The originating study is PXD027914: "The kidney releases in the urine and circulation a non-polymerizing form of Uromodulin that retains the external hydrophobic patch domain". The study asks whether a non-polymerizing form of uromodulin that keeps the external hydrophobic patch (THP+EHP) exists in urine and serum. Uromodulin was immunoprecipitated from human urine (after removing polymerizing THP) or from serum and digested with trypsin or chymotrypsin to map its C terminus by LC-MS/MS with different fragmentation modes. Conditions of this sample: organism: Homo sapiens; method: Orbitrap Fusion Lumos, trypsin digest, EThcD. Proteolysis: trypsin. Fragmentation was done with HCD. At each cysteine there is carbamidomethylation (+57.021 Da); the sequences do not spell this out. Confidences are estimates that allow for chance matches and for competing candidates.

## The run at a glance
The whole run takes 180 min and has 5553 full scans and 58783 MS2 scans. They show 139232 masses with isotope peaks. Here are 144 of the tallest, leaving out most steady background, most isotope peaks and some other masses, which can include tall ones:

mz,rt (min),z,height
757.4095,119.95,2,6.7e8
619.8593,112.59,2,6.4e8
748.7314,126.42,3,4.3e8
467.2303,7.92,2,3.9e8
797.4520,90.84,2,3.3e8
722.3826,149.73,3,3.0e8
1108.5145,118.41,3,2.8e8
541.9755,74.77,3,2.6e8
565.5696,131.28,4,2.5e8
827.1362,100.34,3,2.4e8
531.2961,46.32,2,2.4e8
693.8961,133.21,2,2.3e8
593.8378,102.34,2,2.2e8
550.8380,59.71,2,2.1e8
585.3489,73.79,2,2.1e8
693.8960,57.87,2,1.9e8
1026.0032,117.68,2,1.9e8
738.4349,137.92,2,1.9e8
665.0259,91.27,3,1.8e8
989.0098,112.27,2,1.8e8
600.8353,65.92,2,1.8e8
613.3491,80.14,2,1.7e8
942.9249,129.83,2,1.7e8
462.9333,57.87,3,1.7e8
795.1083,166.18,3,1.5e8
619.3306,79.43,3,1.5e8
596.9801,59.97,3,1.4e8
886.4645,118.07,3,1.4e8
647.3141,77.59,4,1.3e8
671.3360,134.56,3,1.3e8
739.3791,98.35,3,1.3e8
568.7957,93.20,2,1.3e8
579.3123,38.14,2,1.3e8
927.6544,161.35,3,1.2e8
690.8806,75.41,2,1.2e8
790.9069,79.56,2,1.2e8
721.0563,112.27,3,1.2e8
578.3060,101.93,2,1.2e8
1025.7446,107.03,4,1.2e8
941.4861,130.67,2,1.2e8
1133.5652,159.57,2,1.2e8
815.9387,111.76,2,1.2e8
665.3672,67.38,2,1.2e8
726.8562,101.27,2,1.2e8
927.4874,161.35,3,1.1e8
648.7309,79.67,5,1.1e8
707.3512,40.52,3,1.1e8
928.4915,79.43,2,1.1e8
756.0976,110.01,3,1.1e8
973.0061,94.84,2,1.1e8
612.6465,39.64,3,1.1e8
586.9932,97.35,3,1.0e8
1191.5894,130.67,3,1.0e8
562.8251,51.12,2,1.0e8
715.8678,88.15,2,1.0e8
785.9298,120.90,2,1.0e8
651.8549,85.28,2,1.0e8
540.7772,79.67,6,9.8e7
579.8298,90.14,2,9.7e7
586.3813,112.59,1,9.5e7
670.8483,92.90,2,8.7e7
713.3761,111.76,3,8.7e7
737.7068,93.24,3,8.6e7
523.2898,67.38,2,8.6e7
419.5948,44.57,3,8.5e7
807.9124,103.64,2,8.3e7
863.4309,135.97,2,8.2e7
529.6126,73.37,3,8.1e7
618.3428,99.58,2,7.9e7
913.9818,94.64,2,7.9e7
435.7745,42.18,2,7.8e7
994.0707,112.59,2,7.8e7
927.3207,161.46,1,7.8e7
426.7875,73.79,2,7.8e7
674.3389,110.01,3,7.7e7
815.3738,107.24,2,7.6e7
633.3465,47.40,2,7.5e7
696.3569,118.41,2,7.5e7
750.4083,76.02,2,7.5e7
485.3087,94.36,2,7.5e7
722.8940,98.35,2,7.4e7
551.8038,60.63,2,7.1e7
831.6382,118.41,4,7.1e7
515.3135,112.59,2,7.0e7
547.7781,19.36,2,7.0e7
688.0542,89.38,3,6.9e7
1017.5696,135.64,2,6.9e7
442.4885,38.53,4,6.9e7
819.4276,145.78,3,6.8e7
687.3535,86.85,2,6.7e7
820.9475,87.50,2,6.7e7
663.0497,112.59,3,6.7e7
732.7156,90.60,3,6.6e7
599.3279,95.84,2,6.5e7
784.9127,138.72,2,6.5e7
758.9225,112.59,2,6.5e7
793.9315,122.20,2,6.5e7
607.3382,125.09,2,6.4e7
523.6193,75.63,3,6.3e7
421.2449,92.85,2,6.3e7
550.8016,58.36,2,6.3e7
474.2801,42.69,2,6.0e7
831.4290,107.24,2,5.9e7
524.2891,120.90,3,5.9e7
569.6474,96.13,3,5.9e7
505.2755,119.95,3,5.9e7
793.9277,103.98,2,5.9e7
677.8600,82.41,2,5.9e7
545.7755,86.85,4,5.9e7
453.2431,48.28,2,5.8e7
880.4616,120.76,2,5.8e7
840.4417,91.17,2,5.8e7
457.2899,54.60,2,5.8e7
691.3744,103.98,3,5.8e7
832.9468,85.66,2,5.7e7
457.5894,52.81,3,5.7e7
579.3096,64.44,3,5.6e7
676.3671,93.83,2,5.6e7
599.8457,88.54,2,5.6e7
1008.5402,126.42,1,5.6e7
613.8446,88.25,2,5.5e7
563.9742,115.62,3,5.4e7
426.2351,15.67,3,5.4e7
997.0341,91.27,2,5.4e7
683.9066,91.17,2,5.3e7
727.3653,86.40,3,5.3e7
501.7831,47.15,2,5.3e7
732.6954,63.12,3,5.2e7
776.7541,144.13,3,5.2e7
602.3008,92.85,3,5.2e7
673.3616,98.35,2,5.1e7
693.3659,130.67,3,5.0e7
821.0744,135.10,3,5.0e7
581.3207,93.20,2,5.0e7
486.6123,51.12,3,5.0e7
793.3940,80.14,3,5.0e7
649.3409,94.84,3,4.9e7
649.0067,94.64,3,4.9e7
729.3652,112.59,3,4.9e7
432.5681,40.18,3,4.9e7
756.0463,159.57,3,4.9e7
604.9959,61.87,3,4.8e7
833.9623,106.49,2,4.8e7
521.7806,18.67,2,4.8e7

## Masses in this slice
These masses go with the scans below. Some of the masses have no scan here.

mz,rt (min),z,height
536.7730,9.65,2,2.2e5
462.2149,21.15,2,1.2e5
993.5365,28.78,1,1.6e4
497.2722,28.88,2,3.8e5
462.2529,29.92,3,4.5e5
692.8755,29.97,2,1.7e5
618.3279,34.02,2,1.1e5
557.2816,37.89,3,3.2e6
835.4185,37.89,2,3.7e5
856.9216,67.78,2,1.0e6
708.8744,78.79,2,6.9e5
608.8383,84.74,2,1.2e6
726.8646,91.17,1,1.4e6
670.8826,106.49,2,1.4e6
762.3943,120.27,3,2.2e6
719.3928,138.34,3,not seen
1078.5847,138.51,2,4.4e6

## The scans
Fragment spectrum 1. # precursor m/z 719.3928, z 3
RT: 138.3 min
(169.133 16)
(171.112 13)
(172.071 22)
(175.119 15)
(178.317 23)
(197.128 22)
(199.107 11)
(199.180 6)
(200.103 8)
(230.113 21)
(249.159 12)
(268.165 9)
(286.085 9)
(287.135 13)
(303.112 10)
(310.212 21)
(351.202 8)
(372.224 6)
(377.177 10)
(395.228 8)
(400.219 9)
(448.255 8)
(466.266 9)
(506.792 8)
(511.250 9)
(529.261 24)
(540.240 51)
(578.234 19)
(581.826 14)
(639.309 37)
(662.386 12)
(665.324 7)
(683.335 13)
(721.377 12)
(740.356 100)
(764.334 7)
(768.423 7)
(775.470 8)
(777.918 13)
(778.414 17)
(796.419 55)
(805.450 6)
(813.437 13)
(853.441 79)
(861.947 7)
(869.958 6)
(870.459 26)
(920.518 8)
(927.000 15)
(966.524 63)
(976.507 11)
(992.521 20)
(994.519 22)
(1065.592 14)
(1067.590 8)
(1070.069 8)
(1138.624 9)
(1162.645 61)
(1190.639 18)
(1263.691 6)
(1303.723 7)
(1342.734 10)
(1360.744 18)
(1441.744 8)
Shortlist:
- TQGLEPGLPTPVIITVYSDR (low, 50%)
- TQGIEPGLPTPVIITVYSDR (low, 50%)
Mass alone cannot separate the I and L versions.
What each peak is (first sequence): int PV-CO at 169.133, int GL at 171.112, y1 at 175.119, int PV at 197.128, int PT at 199.107, b2 at 230.113, int PGL at 268.165, b3 at 287.135, int PVI at 310.212, a4 at 372.224, y3 at 377.177, int PTPV at 395.228, b4 at 400.219, int PGLPT at 466.266, b5-H2O at 511.250, b5 at 529.261, y4 at 540.240, y10^2 at 581.826, y5 at 639.309, b7-H2O at 665.324, b7 at 683.335, y6 at 740.356, a8 at 768.423, b8-H2O at 778.414, b8 at 796.419, y15-H2O^2 at 805.450, y7 at 853.441, y16-NH3^2 at 870.459, y17-NH3^2 at 927.000, y8 at 966.524, b10-H2O at 976.507, b10 at 994.519, y9 at 1065.592, y10 at 1162.645, b12 at 1190.639, y11 at 1263.691, b13 at 1303.723, y12-H2O at 1342.734, y12 at 1360.744

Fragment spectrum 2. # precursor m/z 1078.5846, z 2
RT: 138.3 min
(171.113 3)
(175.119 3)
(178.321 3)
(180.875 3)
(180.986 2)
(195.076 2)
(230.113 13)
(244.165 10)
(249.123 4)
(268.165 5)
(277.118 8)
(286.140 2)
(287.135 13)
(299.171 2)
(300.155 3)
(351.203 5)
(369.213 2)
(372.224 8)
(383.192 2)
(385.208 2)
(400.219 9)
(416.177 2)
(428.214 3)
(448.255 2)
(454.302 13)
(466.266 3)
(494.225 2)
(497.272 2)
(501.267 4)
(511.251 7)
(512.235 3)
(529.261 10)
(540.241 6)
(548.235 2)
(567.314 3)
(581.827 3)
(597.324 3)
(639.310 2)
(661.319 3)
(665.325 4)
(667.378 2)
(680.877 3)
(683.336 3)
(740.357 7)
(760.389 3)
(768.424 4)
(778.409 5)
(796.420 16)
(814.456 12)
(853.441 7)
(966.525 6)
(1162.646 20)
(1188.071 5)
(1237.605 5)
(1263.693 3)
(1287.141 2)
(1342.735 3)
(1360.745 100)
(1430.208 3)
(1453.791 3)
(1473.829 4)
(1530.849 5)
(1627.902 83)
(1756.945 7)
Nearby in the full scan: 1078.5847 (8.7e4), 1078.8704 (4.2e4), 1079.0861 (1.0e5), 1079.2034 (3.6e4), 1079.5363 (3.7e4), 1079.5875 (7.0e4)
Shortlist:
- TQGLEPGLPTPVIITVYSDR (low, 50%)
- TQGIEPGLPTPVIITVYSDR (low, 50%)
Mass alone cannot separate the I and L versions.
What each peak is (first sequence): int GL at 171.113, y1 at 175.119, b2 at 230.113, int PGL at 268.165, b3 at 287.135, int QGL at 299.171, int GLE at 300.155, int GLPT at 369.213, a4 at 372.224, b4-NH3 at 383.192, b4 at 400.219, int QGLE at 428.214, int PGLPT at 466.266, a5 at 501.267, b5-H2O at 511.251, b5-NH3 at 512.235, b5 at 529.261, y4 at 540.241, y10^2 at 581.827, y5 at 639.310, b7-H2O at 665.325, y12^2 at 680.877, b7 at 683.336, y6 at 740.357, a8 at 768.424, b8-H2O at 778.409, b8 at 796.420, y15^2 at 814.456, y7 at 853.441, y8 at 966.525, y10 at 1162.646, y11 at 1263.693, y12-H2O at 1342.735, y12 at 1360.745, y13 at 1473.829, y14 at 1530.849, y15 at 1627.902, y16 at 1756.945

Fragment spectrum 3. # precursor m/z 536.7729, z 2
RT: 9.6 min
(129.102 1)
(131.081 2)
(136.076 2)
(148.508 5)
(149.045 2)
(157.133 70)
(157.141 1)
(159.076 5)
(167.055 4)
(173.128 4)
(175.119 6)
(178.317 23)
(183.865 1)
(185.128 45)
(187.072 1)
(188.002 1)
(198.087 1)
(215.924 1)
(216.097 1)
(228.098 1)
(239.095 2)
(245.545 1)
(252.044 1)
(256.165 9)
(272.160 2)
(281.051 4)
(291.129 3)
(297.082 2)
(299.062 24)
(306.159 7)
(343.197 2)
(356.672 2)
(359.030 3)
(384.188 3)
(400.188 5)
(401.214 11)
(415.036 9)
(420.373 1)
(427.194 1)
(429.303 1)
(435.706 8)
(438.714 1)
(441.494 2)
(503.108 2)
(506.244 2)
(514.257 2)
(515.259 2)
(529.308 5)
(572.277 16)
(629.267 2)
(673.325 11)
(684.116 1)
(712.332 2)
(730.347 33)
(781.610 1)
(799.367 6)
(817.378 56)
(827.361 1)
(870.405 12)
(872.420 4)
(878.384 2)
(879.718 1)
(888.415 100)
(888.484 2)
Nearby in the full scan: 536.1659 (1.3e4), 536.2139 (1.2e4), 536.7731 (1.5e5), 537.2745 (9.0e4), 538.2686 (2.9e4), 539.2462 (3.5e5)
Shortlist:
- AIASGTGNPER (very high, 99%)
What each peak is: int AS-CO at 131.081, a2 at 157.133, int AS at 159.076, y1 at 175.119, b2 at 185.128, int ASG-H2O at 198.087, int ASG at 216.097, b3 at 256.165, int IAS at 272.160, b4 at 343.197, y7-H2O^2 at 356.672, y3-NH3 at 384.188, y8-H2O^2 at 400.188, y3 at 401.214, y9-H2O^2 at 435.706, y4 at 515.259, y5 at 572.277, y6 at 673.325, y7-H2O at 712.332, y7 at 730.347, y8-H2O at 799.367, y8 at 817.378, y9-H2O at 870.405, y9 at 888.415

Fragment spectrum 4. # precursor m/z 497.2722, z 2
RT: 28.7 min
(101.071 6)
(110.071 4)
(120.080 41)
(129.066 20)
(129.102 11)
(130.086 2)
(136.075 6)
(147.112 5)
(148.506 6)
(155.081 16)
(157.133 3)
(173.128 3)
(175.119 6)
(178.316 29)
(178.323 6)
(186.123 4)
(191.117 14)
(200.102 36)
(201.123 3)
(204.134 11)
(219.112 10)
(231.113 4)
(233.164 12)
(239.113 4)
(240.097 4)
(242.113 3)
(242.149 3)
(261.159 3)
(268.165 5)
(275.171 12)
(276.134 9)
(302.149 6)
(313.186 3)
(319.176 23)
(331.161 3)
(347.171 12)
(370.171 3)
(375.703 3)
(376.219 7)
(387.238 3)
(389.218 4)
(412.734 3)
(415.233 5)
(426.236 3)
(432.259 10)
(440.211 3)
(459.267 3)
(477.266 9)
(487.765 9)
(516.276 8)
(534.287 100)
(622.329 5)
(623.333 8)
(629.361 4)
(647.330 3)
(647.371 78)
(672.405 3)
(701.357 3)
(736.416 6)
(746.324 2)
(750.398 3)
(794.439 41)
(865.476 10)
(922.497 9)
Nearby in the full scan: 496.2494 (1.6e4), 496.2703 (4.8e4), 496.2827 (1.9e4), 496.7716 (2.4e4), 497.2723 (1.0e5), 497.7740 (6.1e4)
Shortlist:
- AGAFLGTTAGK (very high, 99%)
What each peak is: a2 at 101.071, Imm-F at 120.080, b2 at 129.066, y1-H2O at 129.102, y1-NH3 at 130.086, y1 at 147.112, y2-H2O at 186.123, int AF-CO at 191.117, b3 at 200.102, y2 at 204.134, int AF at 219.112, int FL-CO at 233.164, int FL at 261.159, y3 at 275.171, int GAF at 276.134, a4 at 319.176, int GTTA at 331.161, b4 at 347.171, y4 at 376.219, int GAFL at 389.218, y5 at 477.266, y6-H2O at 516.276, y6 at 534.287, y7-H2O at 629.361, y7 at 647.371, b8-H2O at 701.357, y8 at 794.439, y9 at 865.476, y10 at 922.497

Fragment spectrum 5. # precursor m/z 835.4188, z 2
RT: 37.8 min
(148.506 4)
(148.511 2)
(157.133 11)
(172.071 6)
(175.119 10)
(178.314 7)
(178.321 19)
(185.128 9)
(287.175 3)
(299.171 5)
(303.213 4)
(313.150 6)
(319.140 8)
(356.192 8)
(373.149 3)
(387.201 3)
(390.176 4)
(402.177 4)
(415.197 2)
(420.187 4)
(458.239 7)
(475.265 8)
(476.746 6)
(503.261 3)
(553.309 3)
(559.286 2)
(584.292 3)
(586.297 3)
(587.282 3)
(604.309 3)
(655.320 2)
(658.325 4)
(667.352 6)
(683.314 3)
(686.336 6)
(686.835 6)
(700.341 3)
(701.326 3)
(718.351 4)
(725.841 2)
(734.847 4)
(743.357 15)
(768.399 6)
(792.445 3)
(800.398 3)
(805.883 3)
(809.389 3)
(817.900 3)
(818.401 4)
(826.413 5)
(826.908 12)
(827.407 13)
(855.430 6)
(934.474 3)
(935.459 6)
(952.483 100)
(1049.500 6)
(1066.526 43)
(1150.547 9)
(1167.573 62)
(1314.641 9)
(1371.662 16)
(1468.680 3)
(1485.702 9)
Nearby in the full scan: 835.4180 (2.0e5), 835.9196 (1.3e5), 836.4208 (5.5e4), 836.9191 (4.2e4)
Shortlist:
- ALNGFTNPSTNSYKR (very high, 99%)
What each peak is: a2 at 157.133, int NG at 172.071, y1 at 175.119, b2 at 185.128, b3 at 299.171, y2 at 303.213, int TNP at 313.150, int NGF at 319.140, b4 at 356.192, int NGFT at 420.187, a5 at 475.265, y8^2 at 476.746, b5 at 503.261, y4 at 553.309, y10^2 at 584.292, b6-H2O at 586.297, b6-NH3 at 587.282, b6 at 604.309, y5 at 667.352, y12^2 at 686.336, y12^2+i at 686.835, b7-H2O at 700.341, b7-NH3 at 701.326, b7 at 718.351, y13-NH3^2 at 734.847, y13^2 at 743.357, y6 at 768.399, parent-H2O^2 at 826.413, parent-NH3^2 at 826.908, parent-NH3^2+i at 827.407, y7 at 855.430, y8-H2O at 934.474, y8-NH3 at 935.459, y8 at 952.483, y9-NH3 at 1049.500, y9 at 1066.526, y10-NH3 at 1150.547, y10 at 1167.573, y11 at 1314.641, y12 at 1371.662, y13-NH3 at 1468.680, y13 at 1485.702

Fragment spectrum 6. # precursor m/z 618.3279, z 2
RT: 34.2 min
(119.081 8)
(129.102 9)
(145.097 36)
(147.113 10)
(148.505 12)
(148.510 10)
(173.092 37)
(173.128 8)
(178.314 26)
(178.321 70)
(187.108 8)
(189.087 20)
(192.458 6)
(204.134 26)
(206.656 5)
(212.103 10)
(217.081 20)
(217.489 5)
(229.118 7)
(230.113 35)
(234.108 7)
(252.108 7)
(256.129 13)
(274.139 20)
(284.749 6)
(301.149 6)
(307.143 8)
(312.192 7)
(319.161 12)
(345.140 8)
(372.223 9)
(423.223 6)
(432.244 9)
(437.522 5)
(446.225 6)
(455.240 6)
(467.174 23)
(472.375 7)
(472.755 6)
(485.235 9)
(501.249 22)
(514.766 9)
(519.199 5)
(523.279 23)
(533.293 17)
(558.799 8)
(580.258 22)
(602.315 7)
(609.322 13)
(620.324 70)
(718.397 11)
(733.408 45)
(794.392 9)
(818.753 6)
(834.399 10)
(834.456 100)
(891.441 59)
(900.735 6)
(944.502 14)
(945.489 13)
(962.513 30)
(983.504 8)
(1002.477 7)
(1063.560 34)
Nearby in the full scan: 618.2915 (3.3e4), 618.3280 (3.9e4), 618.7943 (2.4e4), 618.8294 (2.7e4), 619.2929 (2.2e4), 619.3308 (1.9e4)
Shortlist:
- ATTQTISTLDGK (very high, 99%)
What each peak is: y1-H2O at 129.102, a2 at 145.097, y1 at 147.113, b2 at 173.092, y2-NH3 at 187.108, int ST at 189.087, y2 at 204.134, int TQ-H2O at 212.103, int LD at 229.118, int TQ at 230.113, b3-H2O at 256.129, b3 at 274.139, y3-H2O at 301.149, y3 at 319.161, y4 at 432.244, y9-H2O^2 at 472.755, b5-H2O at 485.235, y10-H2O^2 at 523.279, y5 at 533.293, y6-H2O at 602.315, parent-H2O^2 at 609.322, y6 at 620.324, y7 at 733.408, y8 at 834.456, y9-H2O at 944.502, y9-NH3 at 945.489, y9 at 962.513, y10 at 1063.560

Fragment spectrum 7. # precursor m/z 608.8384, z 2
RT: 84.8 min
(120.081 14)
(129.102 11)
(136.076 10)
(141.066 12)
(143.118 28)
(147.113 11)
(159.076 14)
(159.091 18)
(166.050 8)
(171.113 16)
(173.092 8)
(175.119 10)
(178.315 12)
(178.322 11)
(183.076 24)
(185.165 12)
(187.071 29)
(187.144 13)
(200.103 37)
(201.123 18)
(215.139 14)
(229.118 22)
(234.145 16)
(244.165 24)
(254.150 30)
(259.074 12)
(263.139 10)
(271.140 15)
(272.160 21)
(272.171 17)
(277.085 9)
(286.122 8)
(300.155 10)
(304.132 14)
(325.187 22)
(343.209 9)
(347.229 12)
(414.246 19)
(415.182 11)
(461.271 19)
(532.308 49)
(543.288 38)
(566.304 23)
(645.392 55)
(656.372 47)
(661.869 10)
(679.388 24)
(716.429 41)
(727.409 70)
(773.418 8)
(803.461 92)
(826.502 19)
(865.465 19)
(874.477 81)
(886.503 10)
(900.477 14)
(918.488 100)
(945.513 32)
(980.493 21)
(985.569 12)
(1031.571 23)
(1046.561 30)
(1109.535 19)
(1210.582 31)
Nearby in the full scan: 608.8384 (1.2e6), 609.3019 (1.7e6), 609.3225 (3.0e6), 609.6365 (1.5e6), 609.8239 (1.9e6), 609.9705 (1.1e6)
Shortlist:
- GITAFALEAAPR (very high, 99%)
What each peak is: Imm-F at 120.081, a2 at 143.118, b2 at 171.113, y1 at 175.119, a3 at 244.165, b3-H2O at 254.150, b3 at 272.160, y2 at 272.171, b4-H2O at 325.187, y3 at 343.209, y4 at 414.246, y5 at 543.288, y6 at 656.372, y7 at 727.409, y10 at 1046.561
Likely interfering peptide: ADLDSALANLSK, 2+, precursor 609.32. Ions: y1 at 147.113, b2 at 187.071, y2 at 234.145, b3 at 300.155, y3 at 347.229, b4 at 415.182, y4 at 461.271, y5 at 532.308, y6 at 645.392, y7 at 716.429, y8 at 803.461, y9 at 918.488, y10 at 1031.571

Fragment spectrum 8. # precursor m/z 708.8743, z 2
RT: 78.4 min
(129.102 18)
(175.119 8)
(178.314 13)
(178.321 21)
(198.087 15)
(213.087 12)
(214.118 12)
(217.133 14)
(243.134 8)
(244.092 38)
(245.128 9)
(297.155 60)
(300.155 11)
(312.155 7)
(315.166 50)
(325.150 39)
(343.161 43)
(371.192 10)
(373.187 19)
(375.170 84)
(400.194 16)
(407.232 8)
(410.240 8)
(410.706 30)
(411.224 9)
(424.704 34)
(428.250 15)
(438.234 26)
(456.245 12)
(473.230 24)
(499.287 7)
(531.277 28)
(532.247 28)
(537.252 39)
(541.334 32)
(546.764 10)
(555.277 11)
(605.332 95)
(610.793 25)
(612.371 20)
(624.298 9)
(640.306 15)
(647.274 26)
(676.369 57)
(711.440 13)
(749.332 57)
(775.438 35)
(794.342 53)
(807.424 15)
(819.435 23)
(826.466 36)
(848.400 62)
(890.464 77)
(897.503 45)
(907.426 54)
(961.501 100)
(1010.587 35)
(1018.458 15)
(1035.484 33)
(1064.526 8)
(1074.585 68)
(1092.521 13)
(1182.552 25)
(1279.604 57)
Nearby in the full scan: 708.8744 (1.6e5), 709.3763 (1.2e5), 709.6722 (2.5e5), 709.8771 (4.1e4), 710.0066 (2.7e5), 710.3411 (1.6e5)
Shortlist:
- EGGVLADVAPTM[Oxidation]LK (very high, 99%)
What each peak is: y1-H2O at 129.102, int GGV at 214.118, b3 at 244.092, int LAD at 300.155, a4 at 315.166, b4-H2O at 325.150, b4 at 343.161, y3 at 407.232, a5 at 428.250, b5-H2O at 438.234, b5 at 456.245, y5-CH4SO at 541.334, y5 at 605.332, y6-CH4SO at 612.371, b7-H2O at 624.298, y6 at 676.369, y7-CH4SO at 711.440, y7 at 775.438, y8-CH4SO at 826.466, y8 at 890.464, y9-CH4SO at 897.503, y9 at 961.501, y10-CH4SO at 1010.587, y10 at 1074.585
Likely interfering peptide: RQDHPDVPFQLFDNGGER, 3+, precursor 709.67. Ions: y1 at 175.119, b3 at 400.194, y5 at 532.247, b4 at 537.252, y6 at 647.274, b6 at 749.332, y7 at 794.342, b7 at 848.400, y8 at 907.426, y9 at 1035.484, b9 at 1092.521, y10 at 1182.552, y11 at 1279.604

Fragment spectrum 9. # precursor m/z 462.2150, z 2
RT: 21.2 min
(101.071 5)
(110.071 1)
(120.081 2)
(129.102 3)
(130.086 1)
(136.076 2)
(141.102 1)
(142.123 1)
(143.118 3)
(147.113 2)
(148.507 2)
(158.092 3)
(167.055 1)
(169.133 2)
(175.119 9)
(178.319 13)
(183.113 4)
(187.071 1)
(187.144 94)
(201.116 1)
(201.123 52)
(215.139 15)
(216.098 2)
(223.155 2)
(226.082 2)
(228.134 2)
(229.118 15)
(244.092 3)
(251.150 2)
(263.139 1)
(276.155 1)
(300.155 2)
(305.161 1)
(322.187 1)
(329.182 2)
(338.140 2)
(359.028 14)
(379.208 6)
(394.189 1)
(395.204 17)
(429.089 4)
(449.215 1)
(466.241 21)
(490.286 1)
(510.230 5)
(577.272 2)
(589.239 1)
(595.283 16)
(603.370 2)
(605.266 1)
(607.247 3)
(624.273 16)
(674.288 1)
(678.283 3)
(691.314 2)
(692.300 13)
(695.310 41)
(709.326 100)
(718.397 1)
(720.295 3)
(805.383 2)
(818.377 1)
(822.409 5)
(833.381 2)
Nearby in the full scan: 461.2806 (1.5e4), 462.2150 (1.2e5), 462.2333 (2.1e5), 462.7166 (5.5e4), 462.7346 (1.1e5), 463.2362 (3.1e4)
Shortlist: no confident match
A peptide near this m/z would explain some peaks: TLNESGFR, 2+, precursor 462.23. Ions: y1 at 175.119, b2 at 215.139, y2 at 322.187, b3 at 329.182, y3 at 379.208, y4 at 466.241, y5 at 595.283, y6 at 709.326, y7 at 822.409

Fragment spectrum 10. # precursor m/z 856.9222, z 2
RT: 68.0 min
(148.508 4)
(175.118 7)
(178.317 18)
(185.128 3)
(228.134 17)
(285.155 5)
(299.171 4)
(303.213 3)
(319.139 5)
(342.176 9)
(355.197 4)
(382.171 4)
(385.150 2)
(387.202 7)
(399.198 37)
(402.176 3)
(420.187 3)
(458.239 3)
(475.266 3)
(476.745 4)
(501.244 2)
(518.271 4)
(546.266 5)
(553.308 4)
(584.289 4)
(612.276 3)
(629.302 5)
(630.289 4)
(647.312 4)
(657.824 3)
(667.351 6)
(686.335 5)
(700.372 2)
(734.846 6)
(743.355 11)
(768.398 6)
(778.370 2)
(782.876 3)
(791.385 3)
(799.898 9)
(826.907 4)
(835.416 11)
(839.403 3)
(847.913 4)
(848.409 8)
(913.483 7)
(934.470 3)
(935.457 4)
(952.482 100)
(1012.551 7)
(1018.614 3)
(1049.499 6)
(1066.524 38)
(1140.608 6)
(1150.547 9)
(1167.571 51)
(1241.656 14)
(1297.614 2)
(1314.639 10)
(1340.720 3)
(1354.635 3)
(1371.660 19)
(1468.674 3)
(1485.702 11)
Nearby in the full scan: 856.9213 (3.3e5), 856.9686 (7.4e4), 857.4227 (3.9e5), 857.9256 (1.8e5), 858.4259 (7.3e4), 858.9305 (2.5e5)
Compared with scan 5, this peptide measures about 43.01 Da heavier. The peaks in common include scan 5's y9, y10, y10^2, y11, y12, y12^2, y13 and y13^2. Moved by the same mass: scan 5's b2 to 228.134, b3 to 342.176, b4 to 399.198, b5 to 546.266, b6 to 647.312.
Shortlist:
- [Carbamyl]-ALNGFTNPSTNSYKR (high, 85%)
- another sequence or form (very low, 15%)
What each peak is: y1 at 175.118, b2 at 228.134, int LNG at 285.155, y2 at 303.213, int NGF at 319.139, b3 at 342.176, b4-NH3 at 382.171, b4 at 399.198, int NGFT at 420.187, y8^2 at 476.745, a5 at 518.271, b5 at 546.266, y4 at 553.308, y10^2 at 584.289, b6-H2O at 629.302, b6-NH3 at 630.289, b6 at 647.312, y11^2 at 657.824, y5 at 667.351, y12^2 at 686.335, y13-NH3^2 at 734.846, y13^2 at 743.355, y6 at 768.398, y14-NH3^2 at 791.385, y14^2 at 799.898, parent-H2O^2 at 847.913, parent-NH3^2 at 848.409, y8-H2O at 934.470, y8-NH3 at 935.457, y8 at 952.482, y9-NH3 at 1049.499, y9 at 1066.524, y10-NH3 at 1150.547, y10 at 1167.571, y11-NH3 at 1297.614, y11 at 1314.639, y12-NH3 at 1354.635, y12 at 1371.660, y13-NH3 at 1468.674, y13 at 1485.702

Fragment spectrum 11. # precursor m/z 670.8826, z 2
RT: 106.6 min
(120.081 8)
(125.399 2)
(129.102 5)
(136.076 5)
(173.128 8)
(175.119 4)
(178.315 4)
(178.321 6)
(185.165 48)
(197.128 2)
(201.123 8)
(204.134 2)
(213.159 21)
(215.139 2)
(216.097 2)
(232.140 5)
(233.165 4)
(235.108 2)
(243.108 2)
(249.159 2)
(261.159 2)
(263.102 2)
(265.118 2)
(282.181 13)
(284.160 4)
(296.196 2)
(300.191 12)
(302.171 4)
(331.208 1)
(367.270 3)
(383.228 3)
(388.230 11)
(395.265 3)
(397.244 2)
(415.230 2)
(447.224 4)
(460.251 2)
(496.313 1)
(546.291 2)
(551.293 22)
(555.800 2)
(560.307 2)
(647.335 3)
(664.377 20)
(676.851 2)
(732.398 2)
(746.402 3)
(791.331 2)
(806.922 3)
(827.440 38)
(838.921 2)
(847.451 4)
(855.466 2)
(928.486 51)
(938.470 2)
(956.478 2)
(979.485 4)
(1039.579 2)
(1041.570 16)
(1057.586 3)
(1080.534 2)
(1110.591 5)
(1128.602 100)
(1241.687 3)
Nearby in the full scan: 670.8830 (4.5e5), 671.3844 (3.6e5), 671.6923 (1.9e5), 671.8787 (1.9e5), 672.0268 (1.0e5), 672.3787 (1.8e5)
Shortlist:
- VISLTYIYGVGR (very high, 99%)
What each peak is: Imm-Y at 136.076, int IS-CO at 173.128, y1 at 175.119, a2 at 185.165, int LT-H2O at 197.128, int IS at 201.123, b2 at 213.159, int LT at 215.139, y2 at 232.140, int TY at 265.118, b3-H2O at 282.181, int SLT-H2O at 284.160, b3 at 300.191, int SLT at 302.171, y3 at 331.208, y4 at 388.230, b4-H2O at 395.265, b5-H2O at 496.313, y5 at 551.293, y10-H2O^2 at 555.800, y6 at 664.377, y7 at 827.440, y8 at 928.486, y9 at 1041.570, y10-H2O at 1110.591, y10 at 1128.602, y11 at 1241.687

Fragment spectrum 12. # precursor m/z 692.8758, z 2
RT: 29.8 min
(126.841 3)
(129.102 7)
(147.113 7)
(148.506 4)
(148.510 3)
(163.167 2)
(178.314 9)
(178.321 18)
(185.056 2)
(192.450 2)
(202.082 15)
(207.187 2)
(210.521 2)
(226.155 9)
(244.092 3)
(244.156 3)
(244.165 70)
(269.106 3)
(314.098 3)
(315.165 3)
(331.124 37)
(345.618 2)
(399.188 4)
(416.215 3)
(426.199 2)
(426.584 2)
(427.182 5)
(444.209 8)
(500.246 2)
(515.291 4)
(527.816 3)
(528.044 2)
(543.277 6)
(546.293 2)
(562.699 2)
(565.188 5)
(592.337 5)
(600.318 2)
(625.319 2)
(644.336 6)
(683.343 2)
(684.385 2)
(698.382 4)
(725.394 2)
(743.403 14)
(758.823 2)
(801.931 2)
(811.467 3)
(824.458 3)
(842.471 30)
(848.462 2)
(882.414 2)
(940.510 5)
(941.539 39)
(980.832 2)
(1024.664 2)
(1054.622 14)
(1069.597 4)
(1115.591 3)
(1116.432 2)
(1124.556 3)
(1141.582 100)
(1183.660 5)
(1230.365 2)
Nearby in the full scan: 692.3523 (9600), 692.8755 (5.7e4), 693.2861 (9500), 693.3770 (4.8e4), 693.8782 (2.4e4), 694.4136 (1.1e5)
Shortlist:
- SNEIVVVERDPK (very high, 99%)
What each peak is: y1-H2O at 129.102, y1 at 147.113, b2-NH3 at 185.056, b2 at 202.082, y2-H2O at 226.155, int NE at 244.092, y2 at 244.165, b3-NH3 at 314.098, b3 at 331.124, a4 at 416.215, b4-H2O at 426.199, b4-NH3 at 427.182, b4 at 444.209, int VERD at 500.246, y4 at 515.291, y9^2 at 527.816, b5 at 543.277, y10^2 at 592.337, b6-NH3 at 625.319, y5 at 644.336, y6-H2O at 725.394, y6 at 743.403, y7-H2O at 824.458, y7 at 842.471, y8 at 941.539, y9 at 1054.622, b10-NH3 at 1124.556, b10 at 1141.582, y10 at 1183.660

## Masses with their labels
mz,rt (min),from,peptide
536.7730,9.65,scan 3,AIASGTGNPER
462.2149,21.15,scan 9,unassigned
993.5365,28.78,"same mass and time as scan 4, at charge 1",AGAFLGTTAGK
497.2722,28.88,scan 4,AGAFLGTTAGK
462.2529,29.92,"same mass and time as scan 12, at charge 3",SNEIVVVERDPK
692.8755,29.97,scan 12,SNEIVVVERDPK
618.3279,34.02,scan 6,ATTQTISTLDGK
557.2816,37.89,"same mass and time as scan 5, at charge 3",ALNGFTNPSTNSYKR
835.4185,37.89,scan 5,ALNGFTNPSTNSYKR
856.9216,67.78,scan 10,[Carbamyl]-ALNGFTNPSTNSYKR
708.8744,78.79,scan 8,EGGVLADVAPTM[Oxidation]LK
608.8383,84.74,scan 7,GITAFALEAAPR
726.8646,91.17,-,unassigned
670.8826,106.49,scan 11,VISLTYIYGVGR
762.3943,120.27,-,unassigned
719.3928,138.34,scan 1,TQGLEPGLPTPVIITVYSDR (I or L uncertain)
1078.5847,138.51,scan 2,TQGLEPGLPTPVIITVYSDR (I or L uncertain)